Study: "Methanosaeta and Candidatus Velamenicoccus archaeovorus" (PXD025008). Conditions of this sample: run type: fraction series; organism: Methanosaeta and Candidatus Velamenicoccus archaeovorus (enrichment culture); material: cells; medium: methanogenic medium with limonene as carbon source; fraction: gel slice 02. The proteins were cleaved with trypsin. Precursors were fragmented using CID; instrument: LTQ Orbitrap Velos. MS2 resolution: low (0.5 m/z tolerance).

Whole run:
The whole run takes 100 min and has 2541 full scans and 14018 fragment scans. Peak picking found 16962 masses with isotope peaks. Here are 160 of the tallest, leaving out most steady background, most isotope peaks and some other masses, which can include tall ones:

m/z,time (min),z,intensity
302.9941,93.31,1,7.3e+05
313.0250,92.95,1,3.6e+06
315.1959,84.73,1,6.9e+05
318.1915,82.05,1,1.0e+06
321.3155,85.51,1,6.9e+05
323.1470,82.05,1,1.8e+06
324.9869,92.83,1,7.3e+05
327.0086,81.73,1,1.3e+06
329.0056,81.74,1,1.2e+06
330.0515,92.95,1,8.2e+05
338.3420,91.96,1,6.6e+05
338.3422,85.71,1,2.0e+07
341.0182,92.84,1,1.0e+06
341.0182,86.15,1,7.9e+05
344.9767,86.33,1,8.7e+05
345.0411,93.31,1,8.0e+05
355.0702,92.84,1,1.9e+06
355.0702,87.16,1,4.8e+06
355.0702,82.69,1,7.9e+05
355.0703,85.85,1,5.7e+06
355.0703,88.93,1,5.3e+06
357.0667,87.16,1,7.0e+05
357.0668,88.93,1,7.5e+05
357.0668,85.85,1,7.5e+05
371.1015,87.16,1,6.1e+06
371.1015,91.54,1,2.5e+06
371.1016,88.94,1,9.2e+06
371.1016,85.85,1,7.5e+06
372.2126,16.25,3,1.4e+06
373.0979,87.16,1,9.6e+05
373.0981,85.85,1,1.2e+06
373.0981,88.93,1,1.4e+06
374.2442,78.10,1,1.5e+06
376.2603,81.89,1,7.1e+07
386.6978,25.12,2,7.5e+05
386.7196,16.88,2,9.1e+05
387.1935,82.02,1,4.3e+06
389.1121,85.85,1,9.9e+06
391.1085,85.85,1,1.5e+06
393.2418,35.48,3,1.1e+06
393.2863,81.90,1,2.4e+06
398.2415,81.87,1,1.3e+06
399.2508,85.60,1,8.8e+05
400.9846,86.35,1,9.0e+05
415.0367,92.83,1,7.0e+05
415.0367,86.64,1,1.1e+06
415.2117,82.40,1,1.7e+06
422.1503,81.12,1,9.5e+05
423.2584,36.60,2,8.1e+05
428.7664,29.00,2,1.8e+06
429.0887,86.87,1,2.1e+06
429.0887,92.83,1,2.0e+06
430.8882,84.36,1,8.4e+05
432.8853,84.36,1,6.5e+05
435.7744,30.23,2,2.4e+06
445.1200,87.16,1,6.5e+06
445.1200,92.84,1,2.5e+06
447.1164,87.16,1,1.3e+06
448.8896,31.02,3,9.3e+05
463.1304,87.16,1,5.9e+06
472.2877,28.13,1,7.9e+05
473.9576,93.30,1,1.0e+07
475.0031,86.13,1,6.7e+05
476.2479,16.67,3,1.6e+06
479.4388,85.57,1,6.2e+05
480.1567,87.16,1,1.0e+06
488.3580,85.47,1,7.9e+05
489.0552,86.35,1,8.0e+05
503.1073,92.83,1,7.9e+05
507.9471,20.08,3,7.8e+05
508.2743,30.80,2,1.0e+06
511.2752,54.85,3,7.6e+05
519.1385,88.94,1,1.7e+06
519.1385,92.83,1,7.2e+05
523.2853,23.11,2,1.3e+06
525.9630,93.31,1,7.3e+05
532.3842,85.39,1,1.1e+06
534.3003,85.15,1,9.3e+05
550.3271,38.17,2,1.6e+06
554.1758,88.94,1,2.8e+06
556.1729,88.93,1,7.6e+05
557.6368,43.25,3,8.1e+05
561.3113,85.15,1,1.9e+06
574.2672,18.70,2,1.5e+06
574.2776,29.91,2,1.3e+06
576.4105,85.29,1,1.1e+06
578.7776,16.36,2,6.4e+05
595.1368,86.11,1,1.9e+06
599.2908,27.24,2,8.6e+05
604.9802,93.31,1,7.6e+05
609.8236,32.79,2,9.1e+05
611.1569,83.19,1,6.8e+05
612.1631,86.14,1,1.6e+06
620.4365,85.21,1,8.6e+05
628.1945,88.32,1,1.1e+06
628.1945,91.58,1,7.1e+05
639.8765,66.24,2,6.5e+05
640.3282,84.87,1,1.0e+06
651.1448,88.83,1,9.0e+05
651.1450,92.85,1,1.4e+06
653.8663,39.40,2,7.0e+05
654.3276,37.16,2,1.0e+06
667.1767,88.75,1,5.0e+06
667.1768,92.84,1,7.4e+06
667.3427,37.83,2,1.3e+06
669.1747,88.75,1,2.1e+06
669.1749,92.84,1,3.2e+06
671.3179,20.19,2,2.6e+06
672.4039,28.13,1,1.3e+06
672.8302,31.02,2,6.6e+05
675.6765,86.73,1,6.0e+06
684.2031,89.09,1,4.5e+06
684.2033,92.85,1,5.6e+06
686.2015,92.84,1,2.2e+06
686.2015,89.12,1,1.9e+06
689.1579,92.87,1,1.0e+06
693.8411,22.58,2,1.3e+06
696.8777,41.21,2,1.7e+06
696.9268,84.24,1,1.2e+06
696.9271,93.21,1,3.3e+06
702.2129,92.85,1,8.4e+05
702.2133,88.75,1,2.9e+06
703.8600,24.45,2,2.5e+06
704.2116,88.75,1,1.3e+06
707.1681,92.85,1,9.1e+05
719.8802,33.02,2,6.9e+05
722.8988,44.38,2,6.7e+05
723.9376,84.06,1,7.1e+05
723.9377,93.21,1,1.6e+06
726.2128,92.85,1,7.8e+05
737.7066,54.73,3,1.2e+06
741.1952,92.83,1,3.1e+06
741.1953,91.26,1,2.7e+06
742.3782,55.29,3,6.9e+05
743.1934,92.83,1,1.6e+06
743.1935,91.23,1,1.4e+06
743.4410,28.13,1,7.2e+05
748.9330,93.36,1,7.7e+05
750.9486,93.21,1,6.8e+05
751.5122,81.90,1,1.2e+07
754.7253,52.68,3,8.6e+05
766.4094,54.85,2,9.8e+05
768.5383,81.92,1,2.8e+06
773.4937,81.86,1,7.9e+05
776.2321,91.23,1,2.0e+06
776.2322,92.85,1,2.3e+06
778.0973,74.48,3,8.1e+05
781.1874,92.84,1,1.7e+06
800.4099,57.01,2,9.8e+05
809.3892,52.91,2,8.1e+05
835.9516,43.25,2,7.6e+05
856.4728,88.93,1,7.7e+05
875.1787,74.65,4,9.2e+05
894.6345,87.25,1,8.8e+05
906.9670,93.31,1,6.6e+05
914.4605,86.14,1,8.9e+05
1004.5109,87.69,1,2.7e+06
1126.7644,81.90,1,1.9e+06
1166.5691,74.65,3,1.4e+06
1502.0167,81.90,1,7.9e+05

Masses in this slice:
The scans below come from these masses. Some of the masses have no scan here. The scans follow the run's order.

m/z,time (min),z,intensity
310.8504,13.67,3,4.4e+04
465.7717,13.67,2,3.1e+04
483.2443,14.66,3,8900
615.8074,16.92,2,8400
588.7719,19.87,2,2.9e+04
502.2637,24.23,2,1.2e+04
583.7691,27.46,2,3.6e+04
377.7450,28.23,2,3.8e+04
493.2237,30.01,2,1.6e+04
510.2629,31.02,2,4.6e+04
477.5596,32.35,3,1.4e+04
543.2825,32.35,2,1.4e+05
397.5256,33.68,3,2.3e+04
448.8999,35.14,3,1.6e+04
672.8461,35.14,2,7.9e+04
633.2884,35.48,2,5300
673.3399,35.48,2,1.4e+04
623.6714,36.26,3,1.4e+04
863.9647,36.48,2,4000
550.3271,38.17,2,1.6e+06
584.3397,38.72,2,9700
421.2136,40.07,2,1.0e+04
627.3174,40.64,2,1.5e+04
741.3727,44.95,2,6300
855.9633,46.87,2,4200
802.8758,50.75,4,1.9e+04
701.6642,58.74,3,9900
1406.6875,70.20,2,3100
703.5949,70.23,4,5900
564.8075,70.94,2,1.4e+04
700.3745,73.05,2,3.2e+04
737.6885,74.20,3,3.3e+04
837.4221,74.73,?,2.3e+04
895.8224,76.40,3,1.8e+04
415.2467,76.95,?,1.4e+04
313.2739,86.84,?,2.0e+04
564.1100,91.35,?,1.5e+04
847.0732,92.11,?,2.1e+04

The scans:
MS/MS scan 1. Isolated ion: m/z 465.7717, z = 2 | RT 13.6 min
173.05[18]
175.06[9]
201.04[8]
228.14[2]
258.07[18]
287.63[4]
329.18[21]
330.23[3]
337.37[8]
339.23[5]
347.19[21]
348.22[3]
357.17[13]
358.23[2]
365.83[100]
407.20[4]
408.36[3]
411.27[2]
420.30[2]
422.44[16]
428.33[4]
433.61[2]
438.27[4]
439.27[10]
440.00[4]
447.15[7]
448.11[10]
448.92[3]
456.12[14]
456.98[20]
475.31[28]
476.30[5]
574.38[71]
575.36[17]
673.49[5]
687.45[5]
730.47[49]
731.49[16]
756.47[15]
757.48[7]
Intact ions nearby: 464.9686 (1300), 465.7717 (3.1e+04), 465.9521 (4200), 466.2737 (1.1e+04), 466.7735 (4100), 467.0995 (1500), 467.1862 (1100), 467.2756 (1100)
Peptide call: SLGVVKGDR
ID confidence: 0.99
Ion assignments: 175.06 y1 | 347.19 y3 | 475.31 y4 | 574.38 y5 | 287.63 y5++ | 673.49 y6 | 337.37 y6++ | 730.47 y7 | 365.83 y7++ | 422.44 y8++ | 201.04 b2 | 258.07 b3 | 357.17 b4 | 456.12 b5 | 756.47 b8 | 339.23 b4-H2O | 438.27 b5-H2O | 173.05 a2 | 428.33 a5 | 329.18 y3-H2O or a4 | 456.98 p-H2O++ | 358.23 b4 M+1 | 476.30 y4 M+1 | 575.36 y5 M+1 | 731.49 y7 M+1 | 757.48 b8 M+1

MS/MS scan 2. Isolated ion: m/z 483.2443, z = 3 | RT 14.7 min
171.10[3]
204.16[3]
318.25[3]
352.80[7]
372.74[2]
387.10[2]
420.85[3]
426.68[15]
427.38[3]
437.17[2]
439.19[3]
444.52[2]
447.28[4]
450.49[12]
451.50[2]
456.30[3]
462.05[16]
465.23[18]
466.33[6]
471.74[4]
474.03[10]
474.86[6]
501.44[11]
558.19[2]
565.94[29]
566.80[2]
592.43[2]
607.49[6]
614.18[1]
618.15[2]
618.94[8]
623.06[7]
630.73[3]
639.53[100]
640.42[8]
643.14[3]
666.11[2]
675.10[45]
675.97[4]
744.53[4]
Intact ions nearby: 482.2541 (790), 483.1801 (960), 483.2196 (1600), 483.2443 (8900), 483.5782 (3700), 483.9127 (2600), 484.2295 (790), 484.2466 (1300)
Peptide call: VAM(ox)ETRPSNIEGK
ID confidence: 0.99
Ion assignments: 204.16 y2 | 744.53 y7 | 501.44 y9++ | 565.94 y10++ | 639.53 y11++ | 426.68 y11+++ | 675.10 y12++ | 450.49 y12+++ | 171.10 b2 | 318.25 b3 | 447.28 b4 | 352.80 b6++ | 623.06 b11++

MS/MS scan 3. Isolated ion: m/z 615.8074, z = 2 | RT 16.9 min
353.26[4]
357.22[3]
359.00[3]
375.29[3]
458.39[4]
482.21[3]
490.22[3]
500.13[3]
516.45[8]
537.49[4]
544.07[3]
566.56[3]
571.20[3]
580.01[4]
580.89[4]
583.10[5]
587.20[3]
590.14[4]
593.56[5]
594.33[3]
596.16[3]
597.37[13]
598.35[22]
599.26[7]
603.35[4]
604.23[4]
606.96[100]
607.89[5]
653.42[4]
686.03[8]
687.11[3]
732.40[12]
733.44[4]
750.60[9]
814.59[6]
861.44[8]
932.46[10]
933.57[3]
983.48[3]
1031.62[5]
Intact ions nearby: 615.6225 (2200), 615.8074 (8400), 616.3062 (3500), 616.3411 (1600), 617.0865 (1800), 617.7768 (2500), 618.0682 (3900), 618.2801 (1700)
Peptide call: QAVAENGADVTR
ID confidence: 0.95
Ion assignments: 375.29 y3 | 490.22 y4 | 732.40 y7 | 861.44 y8 | 932.46 y9 | 1031.62 y10 | 357.22 y3-H2O | 353.26 b4-NH3 | 482.21 b5-NH3 | 653.42 b7-NH3 | 606.96 p-H2O++ | 733.44 y7 M+1 | 933.57 y9 M+1

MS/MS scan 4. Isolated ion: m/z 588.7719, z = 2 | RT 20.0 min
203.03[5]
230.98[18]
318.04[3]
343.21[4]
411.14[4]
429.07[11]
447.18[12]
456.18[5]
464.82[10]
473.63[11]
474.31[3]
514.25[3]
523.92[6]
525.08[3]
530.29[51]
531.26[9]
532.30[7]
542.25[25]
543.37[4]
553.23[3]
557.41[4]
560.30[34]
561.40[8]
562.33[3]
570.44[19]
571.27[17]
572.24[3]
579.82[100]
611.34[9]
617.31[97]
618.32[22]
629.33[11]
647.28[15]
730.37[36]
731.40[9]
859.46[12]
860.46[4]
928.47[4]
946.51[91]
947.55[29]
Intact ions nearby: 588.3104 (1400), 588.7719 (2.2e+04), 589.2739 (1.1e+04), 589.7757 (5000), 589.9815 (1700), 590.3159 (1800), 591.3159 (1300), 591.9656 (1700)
Peptide call: TESELSPEER
ID confidence: 0.99
Ion assignments: 530.29 y4 | 617.31 y5 | 730.37 y6 | 859.46 y7 | 946.51 y8 | 473.63 y8++ | 230.98 b2 | 318.04 b3 | 447.18 b4 | 560.30 b5 | 647.28 b6 | 928.47 y8-H2O | 464.82 y8-H2O++ | 429.07 b4-H2O | 542.25 b5-H2O | 629.33 b6-H2O | 203.03 a2 | 579.82 p-H2O++ | 531.26 y4 M+1 | 543.37 b5-H2O M+1 | 561.40 b5 M+1 | 618.32 y5 M+1 | 731.40 y6 M+1 | 860.46 y7 M+1 | 947.55 y8 M+1

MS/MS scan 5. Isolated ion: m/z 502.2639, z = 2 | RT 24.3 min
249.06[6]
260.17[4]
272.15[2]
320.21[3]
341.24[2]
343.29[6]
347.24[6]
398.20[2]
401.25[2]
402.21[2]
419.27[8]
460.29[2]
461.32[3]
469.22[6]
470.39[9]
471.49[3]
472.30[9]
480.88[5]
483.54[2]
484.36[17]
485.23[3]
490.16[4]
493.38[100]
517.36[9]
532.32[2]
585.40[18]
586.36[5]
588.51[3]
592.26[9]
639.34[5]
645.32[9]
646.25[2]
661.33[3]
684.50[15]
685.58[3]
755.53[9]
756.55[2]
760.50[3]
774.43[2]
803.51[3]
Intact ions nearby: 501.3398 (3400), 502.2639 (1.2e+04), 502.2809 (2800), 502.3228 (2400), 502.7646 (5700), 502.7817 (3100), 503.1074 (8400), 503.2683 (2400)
Peptide call: M(ox)TAVLEAPR
ID confidence: 0.99
Ion assignments: 272.15 y2 | 343.29 y3 | 472.30 y4 | 585.40 y5 | 684.50 y6 | 755.53 y7 | 320.21 b3 | 419.27 b4 | 532.32 b5 | 661.33 b6 | 401.25 b4-H2O | 493.38 p-H2O++ | 586.36 y5 M+1 | 685.58 y6 M+1 | 756.55 y7 M+1

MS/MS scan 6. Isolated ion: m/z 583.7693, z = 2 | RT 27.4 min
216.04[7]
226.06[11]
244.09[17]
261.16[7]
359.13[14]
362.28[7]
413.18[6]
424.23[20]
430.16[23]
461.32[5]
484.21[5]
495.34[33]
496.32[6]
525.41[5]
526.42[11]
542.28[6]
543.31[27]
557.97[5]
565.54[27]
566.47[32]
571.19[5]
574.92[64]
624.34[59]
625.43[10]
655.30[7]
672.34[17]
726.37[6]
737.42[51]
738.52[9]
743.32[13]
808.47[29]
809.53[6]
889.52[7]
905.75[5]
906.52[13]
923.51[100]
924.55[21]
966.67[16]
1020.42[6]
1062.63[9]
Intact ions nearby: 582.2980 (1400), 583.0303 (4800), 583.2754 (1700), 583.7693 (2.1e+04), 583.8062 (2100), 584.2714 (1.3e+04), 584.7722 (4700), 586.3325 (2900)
Peptide call: NEDALEAYNK
ID confidence: 0.99
Ion assignments: 261.16 y2 | 424.23 y3 | 495.34 y4 | 624.34 y5 | 737.42 y6 | 808.47 y7 | 923.51 y8 | 244.09 b2 | 359.13 b3 | 430.16 b4 | 543.31 b5 | 672.34 b6 | 743.32 b7 | 906.52 b8 | 1020.42 b9 | 226.06 b2-H2O | 413.18 b4-NH3 | 525.41 b5-H2O | 655.30 b6-NH3 | 726.37 b7-NH3 | 889.52 b8-NH3 | 216.04 a2 | 574.92 p-H2O++ | 496.32 y4 M+1 | 625.43 y5 M+1 | 738.52 y6 M+1 | 809.53 y7 M+1 | 924.55 y8 M+1

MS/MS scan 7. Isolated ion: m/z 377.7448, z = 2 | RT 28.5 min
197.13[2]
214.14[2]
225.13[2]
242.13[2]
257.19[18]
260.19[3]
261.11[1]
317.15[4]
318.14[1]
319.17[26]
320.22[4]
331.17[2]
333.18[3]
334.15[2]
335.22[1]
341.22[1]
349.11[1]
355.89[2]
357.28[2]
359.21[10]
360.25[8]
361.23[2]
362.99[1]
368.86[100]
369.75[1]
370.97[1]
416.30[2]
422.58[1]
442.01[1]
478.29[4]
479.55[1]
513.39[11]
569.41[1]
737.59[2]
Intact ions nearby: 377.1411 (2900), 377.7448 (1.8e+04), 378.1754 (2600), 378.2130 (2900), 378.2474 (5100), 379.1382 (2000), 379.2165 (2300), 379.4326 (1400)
Peptide call: QIPGVLK
ID confidence: 0.70
Ion assignments: 260.19 y2 | 359.21 y3 | 513.39 y5 | 257.19 y5++ | 242.13 b2 | 478.29 b5-NH3 | 368.86 p-H2O++

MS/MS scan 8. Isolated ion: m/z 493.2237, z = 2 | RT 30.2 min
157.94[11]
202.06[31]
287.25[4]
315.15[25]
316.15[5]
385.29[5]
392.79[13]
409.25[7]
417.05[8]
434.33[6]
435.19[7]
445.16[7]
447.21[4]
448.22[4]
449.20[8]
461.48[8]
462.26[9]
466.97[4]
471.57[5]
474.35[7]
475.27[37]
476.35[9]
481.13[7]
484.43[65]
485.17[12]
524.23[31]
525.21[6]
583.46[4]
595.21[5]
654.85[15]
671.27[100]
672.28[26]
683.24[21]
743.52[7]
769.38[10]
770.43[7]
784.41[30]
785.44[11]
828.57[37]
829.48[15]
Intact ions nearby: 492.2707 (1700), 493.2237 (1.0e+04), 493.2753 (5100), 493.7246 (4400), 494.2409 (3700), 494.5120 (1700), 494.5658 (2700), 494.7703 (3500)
Peptide call: SNIFDSM(ox)R
ID confidence: 0.98
Ion assignments: 409.25 y3 | 524.23 y4 | 671.27 y5 | 784.41 y6 | 392.79 y6++ | 202.06 b2 | 315.15 b3 | 462.26 b4 | 445.16 b4-NH3 | 287.25 a3 | 434.33 a4 | 484.43 p-H2O++ | 485.17 p-NH3++ | 525.21 y4 M+1 | 672.28 y5 M+1 | 785.44 y6 M+1

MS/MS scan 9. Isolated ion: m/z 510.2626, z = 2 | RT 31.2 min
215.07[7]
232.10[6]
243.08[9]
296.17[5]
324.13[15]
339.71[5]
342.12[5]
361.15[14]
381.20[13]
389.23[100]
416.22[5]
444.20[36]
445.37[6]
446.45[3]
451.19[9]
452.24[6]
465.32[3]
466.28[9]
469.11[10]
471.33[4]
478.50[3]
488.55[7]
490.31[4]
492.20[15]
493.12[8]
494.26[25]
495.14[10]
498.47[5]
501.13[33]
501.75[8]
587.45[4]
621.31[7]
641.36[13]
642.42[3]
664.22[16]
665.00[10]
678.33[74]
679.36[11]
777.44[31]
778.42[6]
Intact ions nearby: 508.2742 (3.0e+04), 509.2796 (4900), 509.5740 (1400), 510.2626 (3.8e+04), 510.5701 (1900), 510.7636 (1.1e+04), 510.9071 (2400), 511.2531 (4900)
Peptide call: EIVGLM(ox)EGR
ID confidence: 0.99
Ion assignments: 232.10 y2 | 361.15 y3 | 621.31 y5 | 678.33 y6 | 339.71 y6++ | 777.44 y7 | 389.23 y7++ | 243.08 b2 | 342.12 b3 | 490.31 y4-H2O | 324.13 b3-H2O | 381.20 b4-H2O | 494.26 b5-H2O | 641.36 b6-H2O | 501.13 p-H2O++ | 495.14 b5-H2O M+1 | 642.42 b6-H2O M+1 | 679.36 y6 M+1 | 778.42 y7 M+1

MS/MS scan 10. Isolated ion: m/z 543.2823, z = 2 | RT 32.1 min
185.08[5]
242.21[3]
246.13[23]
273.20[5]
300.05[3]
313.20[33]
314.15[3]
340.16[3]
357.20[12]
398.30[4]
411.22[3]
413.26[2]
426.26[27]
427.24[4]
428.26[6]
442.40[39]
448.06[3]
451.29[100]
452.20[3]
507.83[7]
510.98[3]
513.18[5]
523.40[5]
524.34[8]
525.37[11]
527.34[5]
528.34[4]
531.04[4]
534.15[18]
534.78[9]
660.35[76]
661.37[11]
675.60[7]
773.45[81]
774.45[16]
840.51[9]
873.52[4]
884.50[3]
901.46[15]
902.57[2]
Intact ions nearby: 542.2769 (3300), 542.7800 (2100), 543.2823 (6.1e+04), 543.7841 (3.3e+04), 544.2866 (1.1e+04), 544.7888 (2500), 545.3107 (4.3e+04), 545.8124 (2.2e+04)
Peptide call: ALQLDPSDAR
ID confidence: 0.99
Ion assignments: 246.13 y2 | 273.20 y5++ | 660.35 y6 | 773.45 y7 | 901.46 y8 | 451.29 y8++ | 507.83 y9++ | 185.08 b2 | 313.20 b3 | 426.26 b4 | 840.51 b8 | 527.34 y5-H2O | 884.50 y8-NH3 | 442.40 y8-H2O++ | 523.40 b5-H2O | 524.34 b5-NH3 | 398.30 a4 | 534.15 p-H2O++ | 427.24 b4 M+1 | 661.37 y6 M+1 | 774.45 y7 M+1 | 902.57 y8 M+1

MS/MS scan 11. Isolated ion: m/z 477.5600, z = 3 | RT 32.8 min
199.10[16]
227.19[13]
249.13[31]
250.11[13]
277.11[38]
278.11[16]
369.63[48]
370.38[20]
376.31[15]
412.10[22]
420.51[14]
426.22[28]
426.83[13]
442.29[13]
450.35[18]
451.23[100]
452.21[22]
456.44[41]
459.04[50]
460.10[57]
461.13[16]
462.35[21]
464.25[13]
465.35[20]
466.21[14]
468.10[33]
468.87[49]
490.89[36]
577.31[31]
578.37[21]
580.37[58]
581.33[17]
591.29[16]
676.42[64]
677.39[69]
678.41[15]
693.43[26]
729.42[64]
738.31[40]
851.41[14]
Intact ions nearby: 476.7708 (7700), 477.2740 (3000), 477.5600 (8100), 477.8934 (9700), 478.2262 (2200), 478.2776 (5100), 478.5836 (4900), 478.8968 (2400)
Peptide call: KSM(ox)VEM(ox)LEFER
ID confidence: 0.99
Ion assignments: 451.23 y3 | 580.37 y4 | 693.43 y5 | 462.35 b4 | 591.29 b5 | 738.31 b6 | 369.63 b6++ | 851.41 b7 | 426.22 b7++ | 490.89 b8++ | 199.10 b2-NH3 | 452.21 y3 M+1 | 581.33 y4 M+1

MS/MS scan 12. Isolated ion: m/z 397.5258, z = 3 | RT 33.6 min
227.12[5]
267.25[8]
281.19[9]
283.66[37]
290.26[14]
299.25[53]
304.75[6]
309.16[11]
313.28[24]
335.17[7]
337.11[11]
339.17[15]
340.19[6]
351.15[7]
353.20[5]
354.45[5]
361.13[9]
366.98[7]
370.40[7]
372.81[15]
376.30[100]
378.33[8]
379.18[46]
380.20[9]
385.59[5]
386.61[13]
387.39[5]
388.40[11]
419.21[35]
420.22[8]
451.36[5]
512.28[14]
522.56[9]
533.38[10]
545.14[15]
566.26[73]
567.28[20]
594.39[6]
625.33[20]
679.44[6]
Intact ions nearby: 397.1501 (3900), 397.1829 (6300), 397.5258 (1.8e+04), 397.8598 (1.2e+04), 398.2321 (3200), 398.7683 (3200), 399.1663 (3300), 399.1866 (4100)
Peptide call: M(ox)NHLLFEDR
ID confidence: 0.99
Ion assignments: 290.26 y2 | 419.21 y3 | 566.26 y4 | 283.66 y4++ | 679.44 y5 | 522.56 y8++ | 512.28 b4 | 625.33 b5 | 313.28 b5++ | 386.61 b6++ | 451.36 b7++ | 420.22 y3 M+1 | 567.28 y4 M+1

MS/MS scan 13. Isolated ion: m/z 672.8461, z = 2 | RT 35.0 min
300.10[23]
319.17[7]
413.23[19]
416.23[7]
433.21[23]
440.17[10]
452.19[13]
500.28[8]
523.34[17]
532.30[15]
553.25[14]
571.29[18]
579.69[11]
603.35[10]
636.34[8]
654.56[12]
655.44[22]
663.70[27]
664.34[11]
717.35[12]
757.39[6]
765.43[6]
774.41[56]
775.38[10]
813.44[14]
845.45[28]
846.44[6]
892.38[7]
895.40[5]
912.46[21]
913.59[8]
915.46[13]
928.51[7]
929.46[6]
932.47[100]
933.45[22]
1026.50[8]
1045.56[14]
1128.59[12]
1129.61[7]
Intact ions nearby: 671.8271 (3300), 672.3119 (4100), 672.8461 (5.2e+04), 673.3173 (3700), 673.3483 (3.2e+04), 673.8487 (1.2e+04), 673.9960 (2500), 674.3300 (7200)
Peptide call: DALISAGNAVNSGR
ID confidence: 0.99
Ion assignments: 319.17 y3 | 433.21 y4 | 532.30 y5 | 603.35 y6 | 717.35 y7 | 774.41 y8 | 845.45 y9 | 932.47 y10 | 1045.56 y11 | 523.34 y11++ | 300.10 b3 | 413.23 b4 | 500.28 b5 | 571.29 b6 | 813.44 b9 | 912.46 b10 | 1026.50 b11 | 416.23 y4-NH3 | 757.39 y8-NH3 | 915.46 y10-NH3 | 553.25 b6-H2O | 895.40 b10-NH3 | 663.70 p-H2O++ | 775.38 y8 M+1 | 846.44 y9 M+1 | 913.59 b10 M+1 | 933.45 y10 M+1

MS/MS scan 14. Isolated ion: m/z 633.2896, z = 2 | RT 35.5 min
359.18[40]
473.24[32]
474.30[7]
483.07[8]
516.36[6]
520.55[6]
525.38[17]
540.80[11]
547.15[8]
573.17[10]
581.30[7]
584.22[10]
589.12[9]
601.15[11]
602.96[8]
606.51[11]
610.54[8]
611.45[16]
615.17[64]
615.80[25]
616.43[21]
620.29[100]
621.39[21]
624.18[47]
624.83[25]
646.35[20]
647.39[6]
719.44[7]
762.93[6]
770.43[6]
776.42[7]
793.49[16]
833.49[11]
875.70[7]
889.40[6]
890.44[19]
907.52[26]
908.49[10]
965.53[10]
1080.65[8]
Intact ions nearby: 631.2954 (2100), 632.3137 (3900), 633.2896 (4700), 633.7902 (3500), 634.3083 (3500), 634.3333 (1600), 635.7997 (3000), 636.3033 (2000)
Peptide call: DTTDNVFNPSR
ID confidence: 0.99
Ion assignments: 359.18 y3 | 473.24 y4 | 620.29 y5 | 719.44 y6 | 833.49 y7 | 525.38 y9++ | 547.15 b5 | 646.35 b6 | 793.49 b7 | 907.52 b8 | 516.36 y9-H2O++ | 776.42 b7-NH3 | 889.40 b8-H2O | 890.44 b8-NH3 | 624.18 p-H2O++ | 474.30 y4 M+1 | 621.39 y5 M+1 | 647.39 b6 M+1 | 908.49 b8 M+1

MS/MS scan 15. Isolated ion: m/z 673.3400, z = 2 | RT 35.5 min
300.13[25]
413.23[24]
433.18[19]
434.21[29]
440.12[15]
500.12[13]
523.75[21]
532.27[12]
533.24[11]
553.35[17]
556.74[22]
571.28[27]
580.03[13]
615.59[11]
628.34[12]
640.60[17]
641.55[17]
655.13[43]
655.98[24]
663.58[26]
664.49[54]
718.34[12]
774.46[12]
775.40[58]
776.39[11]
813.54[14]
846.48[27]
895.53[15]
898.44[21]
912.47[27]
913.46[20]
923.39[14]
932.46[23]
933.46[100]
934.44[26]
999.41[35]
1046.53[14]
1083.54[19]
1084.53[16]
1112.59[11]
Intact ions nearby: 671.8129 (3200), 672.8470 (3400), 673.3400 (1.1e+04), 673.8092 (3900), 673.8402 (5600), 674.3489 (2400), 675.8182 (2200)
Relative to scan 13, this peptide measures about 0.99 Da heavier. Shared peaks include scan 13's b3, b4, b6, b9, b10 and y11++.
Peptide call: DALISAGNAVN(deam)SGR
ID confidence: 0.55
Alternative assignments: DALISAGN(deam)AVNSGR (0.40)
Too few site-determining ions to place the modification firmly.
Ion assignments (top candidate): 434.21 y4 | 533.24 y5 | 718.34 y7 | 775.40 y8 | 846.48 y9 | 933.46 y10 | 1046.53 y11 | 523.75 y11++ | 300.13 b3 | 413.23 b4 | 571.28 b6 | 628.34 b7 | 813.54 b9 | 912.47 b10 | 553.35 b6-H2O | 895.53 b10-NH3 | 664.49 p-H2O++ | 776.39 y8 M+1 | 934.44 y10 M+1

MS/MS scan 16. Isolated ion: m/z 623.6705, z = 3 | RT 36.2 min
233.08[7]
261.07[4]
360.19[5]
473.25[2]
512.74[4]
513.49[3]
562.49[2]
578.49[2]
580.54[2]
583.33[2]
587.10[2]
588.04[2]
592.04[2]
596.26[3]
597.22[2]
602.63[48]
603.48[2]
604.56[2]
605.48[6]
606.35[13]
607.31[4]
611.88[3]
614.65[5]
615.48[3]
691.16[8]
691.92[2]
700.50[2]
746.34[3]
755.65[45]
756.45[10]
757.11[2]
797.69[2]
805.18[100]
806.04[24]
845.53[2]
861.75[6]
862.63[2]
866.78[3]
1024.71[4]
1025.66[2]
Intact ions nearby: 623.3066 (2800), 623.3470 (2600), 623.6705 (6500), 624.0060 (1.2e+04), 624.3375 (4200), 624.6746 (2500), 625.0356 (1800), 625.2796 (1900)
Peptide call: M(ox)IVEEQVPVKPVVEEK
ID confidence: 0.99
Ion assignments: 1024.71 y9 | 691.16 y12++ | 755.65 y13++ | 805.18 y14++ | 261.07 b2 | 360.19 b3 | 746.34 b6 | 845.53 b7 | 233.08 a2 | 1025.66 y9 M+1

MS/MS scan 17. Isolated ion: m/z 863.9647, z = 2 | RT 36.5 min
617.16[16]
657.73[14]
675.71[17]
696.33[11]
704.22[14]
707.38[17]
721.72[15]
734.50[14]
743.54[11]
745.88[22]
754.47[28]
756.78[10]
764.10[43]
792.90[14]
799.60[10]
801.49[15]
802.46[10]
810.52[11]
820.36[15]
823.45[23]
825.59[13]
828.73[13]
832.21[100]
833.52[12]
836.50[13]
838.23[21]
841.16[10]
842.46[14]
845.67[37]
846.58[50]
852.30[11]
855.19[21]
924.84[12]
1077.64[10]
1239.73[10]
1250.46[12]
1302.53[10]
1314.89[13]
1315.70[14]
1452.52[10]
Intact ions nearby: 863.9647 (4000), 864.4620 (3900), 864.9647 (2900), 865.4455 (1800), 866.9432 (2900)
Peptide call: TVIVNM(ox)DLAHQTLQK
ID confidence: 0.98
Ion assignments: 754.47 y6 | 825.59 y7 | 1314.89 y11 | 707.38 y12++ | 764.10 y13++ | 855.19 p-H2O++

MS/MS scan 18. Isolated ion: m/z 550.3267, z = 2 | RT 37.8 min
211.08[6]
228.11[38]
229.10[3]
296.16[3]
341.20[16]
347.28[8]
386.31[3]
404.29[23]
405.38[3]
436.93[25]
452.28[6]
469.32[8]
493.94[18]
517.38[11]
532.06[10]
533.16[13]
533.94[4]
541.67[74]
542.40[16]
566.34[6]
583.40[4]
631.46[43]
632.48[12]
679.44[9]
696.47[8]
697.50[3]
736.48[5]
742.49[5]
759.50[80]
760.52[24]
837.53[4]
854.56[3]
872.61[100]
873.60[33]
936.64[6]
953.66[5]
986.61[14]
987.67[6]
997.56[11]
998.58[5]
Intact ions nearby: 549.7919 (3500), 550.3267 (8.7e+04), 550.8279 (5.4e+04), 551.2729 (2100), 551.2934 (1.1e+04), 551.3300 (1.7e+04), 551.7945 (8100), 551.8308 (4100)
Peptide call: NLIKIDEVR
ID confidence: 0.80
Ion assignments: 631.46 y5 | 759.50 y6 | 872.61 y7 | 436.93 y7++ | 228.11 b2 | 341.20 b3 | 469.32 b4 | 386.31 y3-NH3 | 742.49 y6-NH3 | 854.56 y7-H2O | 211.08 b2-NH3 | 452.28 b4-NH3 | 679.44 b6-H2O | 541.67 p-H2O++ | 632.48 y5 M+1 | 760.52 y6 M+1 | 873.60 y7 M+1

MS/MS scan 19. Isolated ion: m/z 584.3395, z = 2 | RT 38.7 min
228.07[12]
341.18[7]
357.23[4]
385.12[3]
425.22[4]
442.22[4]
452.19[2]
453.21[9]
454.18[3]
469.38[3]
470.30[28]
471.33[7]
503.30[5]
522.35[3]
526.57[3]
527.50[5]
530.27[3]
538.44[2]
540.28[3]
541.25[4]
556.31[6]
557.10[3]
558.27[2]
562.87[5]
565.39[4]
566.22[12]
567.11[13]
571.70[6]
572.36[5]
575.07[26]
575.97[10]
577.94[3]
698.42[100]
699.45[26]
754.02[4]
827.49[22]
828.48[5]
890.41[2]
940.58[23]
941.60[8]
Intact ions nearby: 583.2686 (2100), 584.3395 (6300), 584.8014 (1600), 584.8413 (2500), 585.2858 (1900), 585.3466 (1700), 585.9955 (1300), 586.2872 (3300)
Peptide call: INLEPAGGGVIK
ID confidence: 0.99
Ion assignments: 530.27 y6 | 698.42 y8 | 827.49 y9 | 940.58 y10 | 228.07 b2 | 341.18 b3 | 470.30 b4 | 452.19 b4-H2O | 453.21 b4-NH3 | 890.41 b10-H2O | 442.22 a4 | 575.07 p-H2O++ | 454.18 b4-NH3 M+1 | 471.33 b4 M+1 | 699.45 y8 M+1 | 828.48 y9 M+1 | 941.60 y10 M+1

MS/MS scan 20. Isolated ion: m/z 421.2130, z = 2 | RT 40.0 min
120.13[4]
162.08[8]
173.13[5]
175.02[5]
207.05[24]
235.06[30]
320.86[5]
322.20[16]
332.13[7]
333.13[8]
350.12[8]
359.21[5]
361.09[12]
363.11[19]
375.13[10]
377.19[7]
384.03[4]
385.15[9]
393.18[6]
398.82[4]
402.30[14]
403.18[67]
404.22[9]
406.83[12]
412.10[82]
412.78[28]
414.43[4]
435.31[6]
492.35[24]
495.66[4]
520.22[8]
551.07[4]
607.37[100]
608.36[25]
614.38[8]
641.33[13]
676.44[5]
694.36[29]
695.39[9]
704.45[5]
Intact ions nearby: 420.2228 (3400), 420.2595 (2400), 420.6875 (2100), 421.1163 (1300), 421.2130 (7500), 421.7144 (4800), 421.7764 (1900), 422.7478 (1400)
Peptide call: FSDGIFR
ID confidence: 0.99
Ion assignments: 175.02 y1 | 322.20 y2 | 435.31 y3 | 492.35 y4 | 607.37 y5 | 694.36 y6 | 235.06 b2 | 350.12 b3 | 520.22 b5 | 676.44 y6-H2O | 332.13 b3-H2O | 333.13 b3-NH3 | 207.05 a2 | 412.10 p-H2O++ | 608.36 y5 M+1 | 695.39 y6 M+1

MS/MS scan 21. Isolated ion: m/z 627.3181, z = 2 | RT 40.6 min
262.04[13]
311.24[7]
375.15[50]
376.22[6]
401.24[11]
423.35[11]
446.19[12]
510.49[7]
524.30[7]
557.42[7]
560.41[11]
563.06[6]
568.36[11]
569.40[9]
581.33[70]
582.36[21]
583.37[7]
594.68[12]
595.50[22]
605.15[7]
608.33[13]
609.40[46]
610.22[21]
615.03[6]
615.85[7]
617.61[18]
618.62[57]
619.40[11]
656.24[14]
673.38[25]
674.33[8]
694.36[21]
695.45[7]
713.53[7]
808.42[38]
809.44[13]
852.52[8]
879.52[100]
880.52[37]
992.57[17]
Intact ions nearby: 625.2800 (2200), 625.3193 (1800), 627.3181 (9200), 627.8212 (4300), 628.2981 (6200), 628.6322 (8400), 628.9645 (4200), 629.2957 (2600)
Peptide call: M(ox)NIANIGTTFR
ID confidence: 0.99
Ion assignments: 423.35 y3 | 524.30 y4 | 581.33 y5 | 694.36 y6 | 808.42 y7 | 879.52 y8 | 992.57 y9 | 262.04 b2 | 375.15 b3 | 446.19 b4 | 560.41 b5 | 673.38 b6 | 656.24 b6-NH3 | 618.62 p-H2O++ | 376.22 b3 M+1 | 582.36 y5 M+1 | 674.33 b6 M+1 | 695.45 y6 M+1 | 809.44 y7 M+1 | 880.52 y8 M+1

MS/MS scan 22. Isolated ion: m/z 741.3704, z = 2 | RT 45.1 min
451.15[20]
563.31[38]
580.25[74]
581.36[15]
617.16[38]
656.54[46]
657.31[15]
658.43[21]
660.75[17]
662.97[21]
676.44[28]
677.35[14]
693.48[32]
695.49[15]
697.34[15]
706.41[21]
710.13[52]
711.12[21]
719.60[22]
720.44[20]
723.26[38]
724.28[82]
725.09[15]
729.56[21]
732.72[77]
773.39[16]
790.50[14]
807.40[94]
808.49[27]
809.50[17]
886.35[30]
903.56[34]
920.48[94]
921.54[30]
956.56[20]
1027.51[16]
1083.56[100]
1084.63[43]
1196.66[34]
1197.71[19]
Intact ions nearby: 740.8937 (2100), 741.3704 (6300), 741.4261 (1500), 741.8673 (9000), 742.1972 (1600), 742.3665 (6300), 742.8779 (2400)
Peptide call: AVVGQAFNFGNETK
ID confidence: 0.90
Ion assignments: 695.49 y6 | 956.56 y8 | 1027.51 y9 | 656.54 y12++ | 732.72 p-H2O++

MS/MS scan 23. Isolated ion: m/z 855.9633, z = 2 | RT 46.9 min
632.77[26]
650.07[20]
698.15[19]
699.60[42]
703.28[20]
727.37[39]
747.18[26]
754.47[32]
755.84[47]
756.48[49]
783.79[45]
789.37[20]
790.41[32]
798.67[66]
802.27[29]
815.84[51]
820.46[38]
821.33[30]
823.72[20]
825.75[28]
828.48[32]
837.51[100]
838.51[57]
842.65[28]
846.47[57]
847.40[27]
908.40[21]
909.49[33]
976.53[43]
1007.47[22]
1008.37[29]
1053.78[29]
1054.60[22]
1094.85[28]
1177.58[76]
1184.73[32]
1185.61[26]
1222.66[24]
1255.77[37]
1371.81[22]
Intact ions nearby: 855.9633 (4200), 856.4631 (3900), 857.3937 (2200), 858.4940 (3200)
Relative to scan 17, this peptide measures about 16.00 Da lighter. The peaks in common include that scan's y6 and y7. Moved by the same mass, divided by the ion's charge: that scan's y12++ to 699.60.
Peptide call: TVIVNMDLAHQTLQK
ID confidence: 0.99
Ion assignments: 754.47 y6 | 825.75 y7 | 1053.78 y9 | 1184.73 y10 | 650.07 y11++ | 699.60 y12++ | 1094.85 b10 | 1222.66 b11 | 747.18 y13-H2O++ | 1054.60 y9 M+1 | 1185.61 y10 M+1

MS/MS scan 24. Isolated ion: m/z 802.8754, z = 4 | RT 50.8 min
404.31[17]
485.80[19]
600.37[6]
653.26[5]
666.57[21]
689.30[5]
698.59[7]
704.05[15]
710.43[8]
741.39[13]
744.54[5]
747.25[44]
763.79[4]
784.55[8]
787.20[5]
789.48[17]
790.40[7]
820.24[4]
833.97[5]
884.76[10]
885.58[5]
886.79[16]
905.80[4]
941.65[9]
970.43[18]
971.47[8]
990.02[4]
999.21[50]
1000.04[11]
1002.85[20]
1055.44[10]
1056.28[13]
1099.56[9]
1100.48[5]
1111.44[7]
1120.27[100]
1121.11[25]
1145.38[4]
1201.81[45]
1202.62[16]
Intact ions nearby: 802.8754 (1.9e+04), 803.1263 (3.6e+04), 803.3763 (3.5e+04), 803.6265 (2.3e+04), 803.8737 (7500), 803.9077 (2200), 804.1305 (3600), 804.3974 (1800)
Peptide call: LDGSIAHQVTHYSGTAENDLEYPGTGYQGK
ID confidence: 0.99
Ion assignments: 653.26 y6 | 710.43 y7 | 404.31 y8++ | 970.43 y9 | 485.80 y9++ | 1099.56 y10 | 784.55 b15++ | 820.24 b16++ | 941.65 b18++ | 999.21 b19++ | 666.57 b19+++ | 1055.44 b20++ | 704.05 b20+++ | 1120.27 b21++ | 747.25 b21+++ | 1201.81 b22++ | 886.79 b25+++ | 1002.85 b28+++ | 789.48 y8-H2O | 990.02 b19-H2O++ | 884.76 b17++ or y24+++ | 971.47 y9 M+1 | 1100.48 y10 M+1

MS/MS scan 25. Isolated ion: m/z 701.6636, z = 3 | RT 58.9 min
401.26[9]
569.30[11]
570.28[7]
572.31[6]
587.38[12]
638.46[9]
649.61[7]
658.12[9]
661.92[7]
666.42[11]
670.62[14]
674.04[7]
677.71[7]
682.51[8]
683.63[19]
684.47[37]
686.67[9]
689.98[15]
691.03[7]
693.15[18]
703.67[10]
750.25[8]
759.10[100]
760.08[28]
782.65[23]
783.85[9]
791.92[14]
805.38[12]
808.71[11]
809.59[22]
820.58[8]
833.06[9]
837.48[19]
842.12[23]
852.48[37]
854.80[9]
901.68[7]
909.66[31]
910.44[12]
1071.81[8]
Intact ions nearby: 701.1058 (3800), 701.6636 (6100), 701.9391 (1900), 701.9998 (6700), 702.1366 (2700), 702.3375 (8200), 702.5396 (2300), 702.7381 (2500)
Peptide call: unidentified

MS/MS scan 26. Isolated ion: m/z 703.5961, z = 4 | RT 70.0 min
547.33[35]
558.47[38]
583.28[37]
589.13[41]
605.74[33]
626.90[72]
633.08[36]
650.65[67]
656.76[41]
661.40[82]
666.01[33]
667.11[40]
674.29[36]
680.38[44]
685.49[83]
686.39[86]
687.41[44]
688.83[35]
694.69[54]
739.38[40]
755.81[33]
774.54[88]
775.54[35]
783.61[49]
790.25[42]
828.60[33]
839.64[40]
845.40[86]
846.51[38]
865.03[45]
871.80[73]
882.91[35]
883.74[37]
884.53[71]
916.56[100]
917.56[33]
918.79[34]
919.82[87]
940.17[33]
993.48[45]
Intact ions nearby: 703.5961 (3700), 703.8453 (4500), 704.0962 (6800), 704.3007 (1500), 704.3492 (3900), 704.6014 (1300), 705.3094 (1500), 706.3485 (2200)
Peptide call: TVTSGTPLAM(ox)EEGYELSIAAIDIDGNK
ID confidence: 0.90
Ion assignments: 661.40 y6 | 774.54 y7 | 845.40 y8 | 916.56 y9 | 790.25 y15++ | 547.33 b6 | 828.60 b9 | 775.54 y7 M+1 | 846.51 y8 M+1 | 917.56 y9 M+1

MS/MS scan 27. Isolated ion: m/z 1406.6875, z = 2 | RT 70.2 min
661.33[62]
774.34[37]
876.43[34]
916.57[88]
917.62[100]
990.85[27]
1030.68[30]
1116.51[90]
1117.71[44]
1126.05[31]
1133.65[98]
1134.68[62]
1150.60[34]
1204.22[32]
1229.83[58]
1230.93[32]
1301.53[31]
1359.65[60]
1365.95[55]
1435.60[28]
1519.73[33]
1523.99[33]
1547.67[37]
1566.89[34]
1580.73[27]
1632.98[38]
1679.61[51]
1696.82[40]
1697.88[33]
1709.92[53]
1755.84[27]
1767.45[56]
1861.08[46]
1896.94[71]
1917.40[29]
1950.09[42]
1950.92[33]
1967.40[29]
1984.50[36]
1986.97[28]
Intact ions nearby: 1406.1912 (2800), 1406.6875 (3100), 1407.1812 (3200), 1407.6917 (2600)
Peptide call: TVTSGTPLAM(ox)EEGYELSIAAIDIDGNK via the M+1 peak
ID confidence: 0.60
Ion assignments: 661.33 y6 | 774.34 y7 | 916.57 y9 | 1116.51 y11 | 1229.83 y12 | 1435.60 b14-H2O | 1117.71 y11 M+1 | 1230.93 y12 M+1

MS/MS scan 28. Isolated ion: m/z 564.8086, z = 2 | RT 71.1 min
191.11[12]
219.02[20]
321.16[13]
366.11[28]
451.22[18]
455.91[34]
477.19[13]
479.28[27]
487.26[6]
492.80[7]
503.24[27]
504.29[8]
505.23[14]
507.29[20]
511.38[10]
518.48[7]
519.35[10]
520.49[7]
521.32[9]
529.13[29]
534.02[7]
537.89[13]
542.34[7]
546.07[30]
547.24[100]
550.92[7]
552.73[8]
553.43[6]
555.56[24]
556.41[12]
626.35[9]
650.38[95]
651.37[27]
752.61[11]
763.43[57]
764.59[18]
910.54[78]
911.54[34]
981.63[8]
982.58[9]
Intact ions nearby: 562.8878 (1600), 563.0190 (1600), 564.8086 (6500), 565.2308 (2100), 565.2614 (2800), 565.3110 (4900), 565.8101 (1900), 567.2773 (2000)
Peptide call: FAFLFDQLK
ID confidence: 0.99
Ion assignments: 503.24 y4 | 650.38 y5 | 763.43 y6 | 910.54 y7 | 455.91 y7++ | 981.63 y8 | 219.02 b2 | 366.11 b3 | 479.28 b4 | 626.35 b5 | 982.58 b8 | 191.11 a2 | 451.22 a4 | 504.29 y4 M+1 | 651.37 y5 M+1 | 764.59 y6 M+1 | 911.54 y7 M+1

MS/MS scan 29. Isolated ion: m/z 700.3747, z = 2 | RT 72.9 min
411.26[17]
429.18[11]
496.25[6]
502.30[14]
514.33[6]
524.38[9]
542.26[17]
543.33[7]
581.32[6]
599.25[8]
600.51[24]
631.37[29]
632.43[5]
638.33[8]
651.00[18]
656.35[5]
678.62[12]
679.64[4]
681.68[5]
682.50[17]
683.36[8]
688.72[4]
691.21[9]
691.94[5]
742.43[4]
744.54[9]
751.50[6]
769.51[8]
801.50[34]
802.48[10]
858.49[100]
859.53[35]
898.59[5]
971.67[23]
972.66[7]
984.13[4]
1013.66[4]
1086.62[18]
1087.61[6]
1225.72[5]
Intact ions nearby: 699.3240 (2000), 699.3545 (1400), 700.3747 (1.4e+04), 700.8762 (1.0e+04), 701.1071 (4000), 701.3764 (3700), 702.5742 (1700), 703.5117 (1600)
Peptide call: EALDLGGLEDVLR
ID confidence: 0.99
Ion assignments: 502.30 y4 | 631.37 y5 | 744.54 y6 | 801.50 y7 | 858.49 y8 | 971.67 y9 | 1086.62 y10 | 600.51 y11++ | 429.18 b4 | 542.26 b5 | 599.25 b6 | 656.35 b7 | 769.51 b8 | 898.59 b9 | 1013.66 b10 | 1225.72 b12 | 411.26 b4-H2O | 524.38 b5-H2O | 581.32 b6-H2O | 638.33 b7-H2O | 751.50 b8-H2O | 514.33 a5 | 691.21 p-H2O++ | 543.33 b5 M+1 | 632.43 y5 M+1 | 802.48 y7 M+1 | 859.53 y8 M+1 | 972.66 y9 M+1 | 1087.61 y10 M+1

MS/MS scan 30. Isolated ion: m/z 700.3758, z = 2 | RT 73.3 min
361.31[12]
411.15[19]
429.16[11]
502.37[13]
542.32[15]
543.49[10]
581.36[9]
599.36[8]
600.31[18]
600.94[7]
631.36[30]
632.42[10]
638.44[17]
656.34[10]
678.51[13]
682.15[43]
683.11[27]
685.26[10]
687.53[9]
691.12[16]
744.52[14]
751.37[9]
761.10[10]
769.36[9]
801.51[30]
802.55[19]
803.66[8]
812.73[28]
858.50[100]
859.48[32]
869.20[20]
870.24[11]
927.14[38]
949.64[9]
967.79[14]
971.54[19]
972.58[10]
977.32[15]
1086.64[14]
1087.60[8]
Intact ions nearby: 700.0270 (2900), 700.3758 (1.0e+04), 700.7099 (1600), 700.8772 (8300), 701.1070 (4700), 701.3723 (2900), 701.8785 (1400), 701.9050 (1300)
The same precursor as scan 29 and at about the same time. Recurring here: that scan's b8, y4, y5, y6, y7, y8, y9 and y10.
Peptide call: EALDLGGLEDVLR
ID confidence: 0.99
Ion assignments: 502.37 y4 | 631.36 y5 | 744.52 y6 | 801.51 y7 | 858.50 y8 | 971.54 y9 | 1086.64 y10 | 429.16 b4 | 542.32 b5 | 599.36 b6 | 656.34 b7 | 769.36 b8 | 411.15 b4-H2O | 581.36 b6-H2O | 638.44 b7-H2O | 751.37 b8-H2O | 632.42 y5 M+1 | 802.55 y7 M+1 | 859.48 y8 M+1 | 972.58 y9 M+1 | 1087.60 y10 M+1

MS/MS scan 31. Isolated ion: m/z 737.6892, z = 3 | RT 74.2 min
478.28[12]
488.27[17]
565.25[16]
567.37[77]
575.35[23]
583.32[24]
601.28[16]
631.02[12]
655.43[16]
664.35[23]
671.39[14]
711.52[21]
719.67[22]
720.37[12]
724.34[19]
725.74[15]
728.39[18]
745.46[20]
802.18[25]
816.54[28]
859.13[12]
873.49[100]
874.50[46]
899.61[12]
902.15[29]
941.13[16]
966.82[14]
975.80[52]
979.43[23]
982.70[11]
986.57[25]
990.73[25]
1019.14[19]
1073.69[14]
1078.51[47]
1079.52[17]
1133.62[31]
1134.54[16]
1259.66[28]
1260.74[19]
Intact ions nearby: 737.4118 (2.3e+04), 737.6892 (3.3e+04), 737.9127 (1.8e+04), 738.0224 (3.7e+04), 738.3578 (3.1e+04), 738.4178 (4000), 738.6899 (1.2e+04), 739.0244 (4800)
Peptide call: NFFSLDPSAVPTEAAWM(ox)VGR
ID confidence: 0.90
Ion assignments: 478.28 y4 | 664.35 y5 | 1133.62 y10 | 567.37 y10++ | 802.18 y15++ | 902.15 y17++ | 975.80 y18++ | 724.34 b6 | 979.43 b9 | 1078.51 b10 | 941.13 b17++ | 990.73 b18++ | 1019.14 b19++ | 1079.52 b10 M+1 | 1134.54 y10 M+1

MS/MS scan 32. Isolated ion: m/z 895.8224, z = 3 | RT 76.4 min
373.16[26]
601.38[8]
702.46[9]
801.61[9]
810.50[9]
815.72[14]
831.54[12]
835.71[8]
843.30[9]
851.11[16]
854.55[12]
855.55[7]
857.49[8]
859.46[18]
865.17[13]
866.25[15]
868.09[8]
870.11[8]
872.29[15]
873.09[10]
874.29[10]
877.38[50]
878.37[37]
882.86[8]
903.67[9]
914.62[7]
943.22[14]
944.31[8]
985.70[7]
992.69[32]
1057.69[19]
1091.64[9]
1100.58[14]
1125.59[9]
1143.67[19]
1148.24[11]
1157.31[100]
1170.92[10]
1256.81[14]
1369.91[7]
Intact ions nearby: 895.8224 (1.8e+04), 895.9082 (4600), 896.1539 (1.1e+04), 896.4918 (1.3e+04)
Peptide call: SALQNASSIASLLLTTEALVTDIPEK
ID confidence: 0.90
Ion assignments: 373.16 y3 | 601.38 y5 | 702.46 y6 | 801.61 y7 | 914.62 y8 | 985.70 y9 | 1256.81 b13 | 1369.91 b14 | 851.11 b17++ | 943.22 b19++ | 992.69 b20++ | 1100.58 b22++ | 1157.31 b23++ | 1125.59 b12-H2O | 877.38 b18-H2O++ | 1091.64 b22-H2O++ | 1148.24 b23-H2O++ | 872.29 b9 or y16++ | 1143.67 y22++ or b12

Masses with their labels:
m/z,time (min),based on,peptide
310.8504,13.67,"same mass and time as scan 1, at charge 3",SLGVVKGDR
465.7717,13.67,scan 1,SLGVVKGDR
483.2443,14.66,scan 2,VAM(ox)ETRPSNIEGK
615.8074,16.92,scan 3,QAVAENGADVTR
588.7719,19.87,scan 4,TESELSPEER
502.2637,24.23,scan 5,M(ox)TAVLEAPR
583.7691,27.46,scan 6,NEDALEAYNK
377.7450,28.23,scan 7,QIPGVLK (uncertain)
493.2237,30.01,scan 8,SNIFDSM(ox)R
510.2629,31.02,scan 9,EIVGLM(ox)EGR
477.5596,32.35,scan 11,KSM(ox)VEM(ox)LEFER
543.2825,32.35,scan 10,ALQLDPSDAR
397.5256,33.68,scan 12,M(ox)NHLLFEDR
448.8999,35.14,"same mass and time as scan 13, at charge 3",DALISAGNAVNSGR
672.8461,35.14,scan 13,DALISAGNAVNSGR
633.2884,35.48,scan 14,DTTDNVFNPSR
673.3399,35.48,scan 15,DALISAGNAVN(deam)SGR (site uncertain)
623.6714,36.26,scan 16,M(ox)IVEEQVPVKPVVEEK
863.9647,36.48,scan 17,TVIVNM(ox)DLAHQTLQK
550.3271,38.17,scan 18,NLIKIDEVR (uncertain)
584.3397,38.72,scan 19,INLEPAGGGVIK
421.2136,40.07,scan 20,FSDGIFR
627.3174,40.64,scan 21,M(ox)NIANIGTTFR
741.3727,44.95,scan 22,AVVGQAFNFGNETK
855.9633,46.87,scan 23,TVIVNMDLAHQTLQK
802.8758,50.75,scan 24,LDGSIAHQVTHYSGTAENDLEYPGTGYQGK
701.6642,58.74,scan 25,not assigned
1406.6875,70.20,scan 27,TVTSGTPLAM(ox)EEGYELSIAAIDIDGNK via the M+1 peak (uncertain)
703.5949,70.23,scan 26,TVTSGTPLAM(ox)EEGYELSIAAIDIDGNK
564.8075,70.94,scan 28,FAFLFDQLK
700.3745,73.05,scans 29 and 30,EALDLGGLEDVLR
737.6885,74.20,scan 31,NFFSLDPSAVPTEAAWM(ox)VGR
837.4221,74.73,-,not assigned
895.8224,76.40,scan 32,SALQNASSIASLLLTTEALVTDIPEK
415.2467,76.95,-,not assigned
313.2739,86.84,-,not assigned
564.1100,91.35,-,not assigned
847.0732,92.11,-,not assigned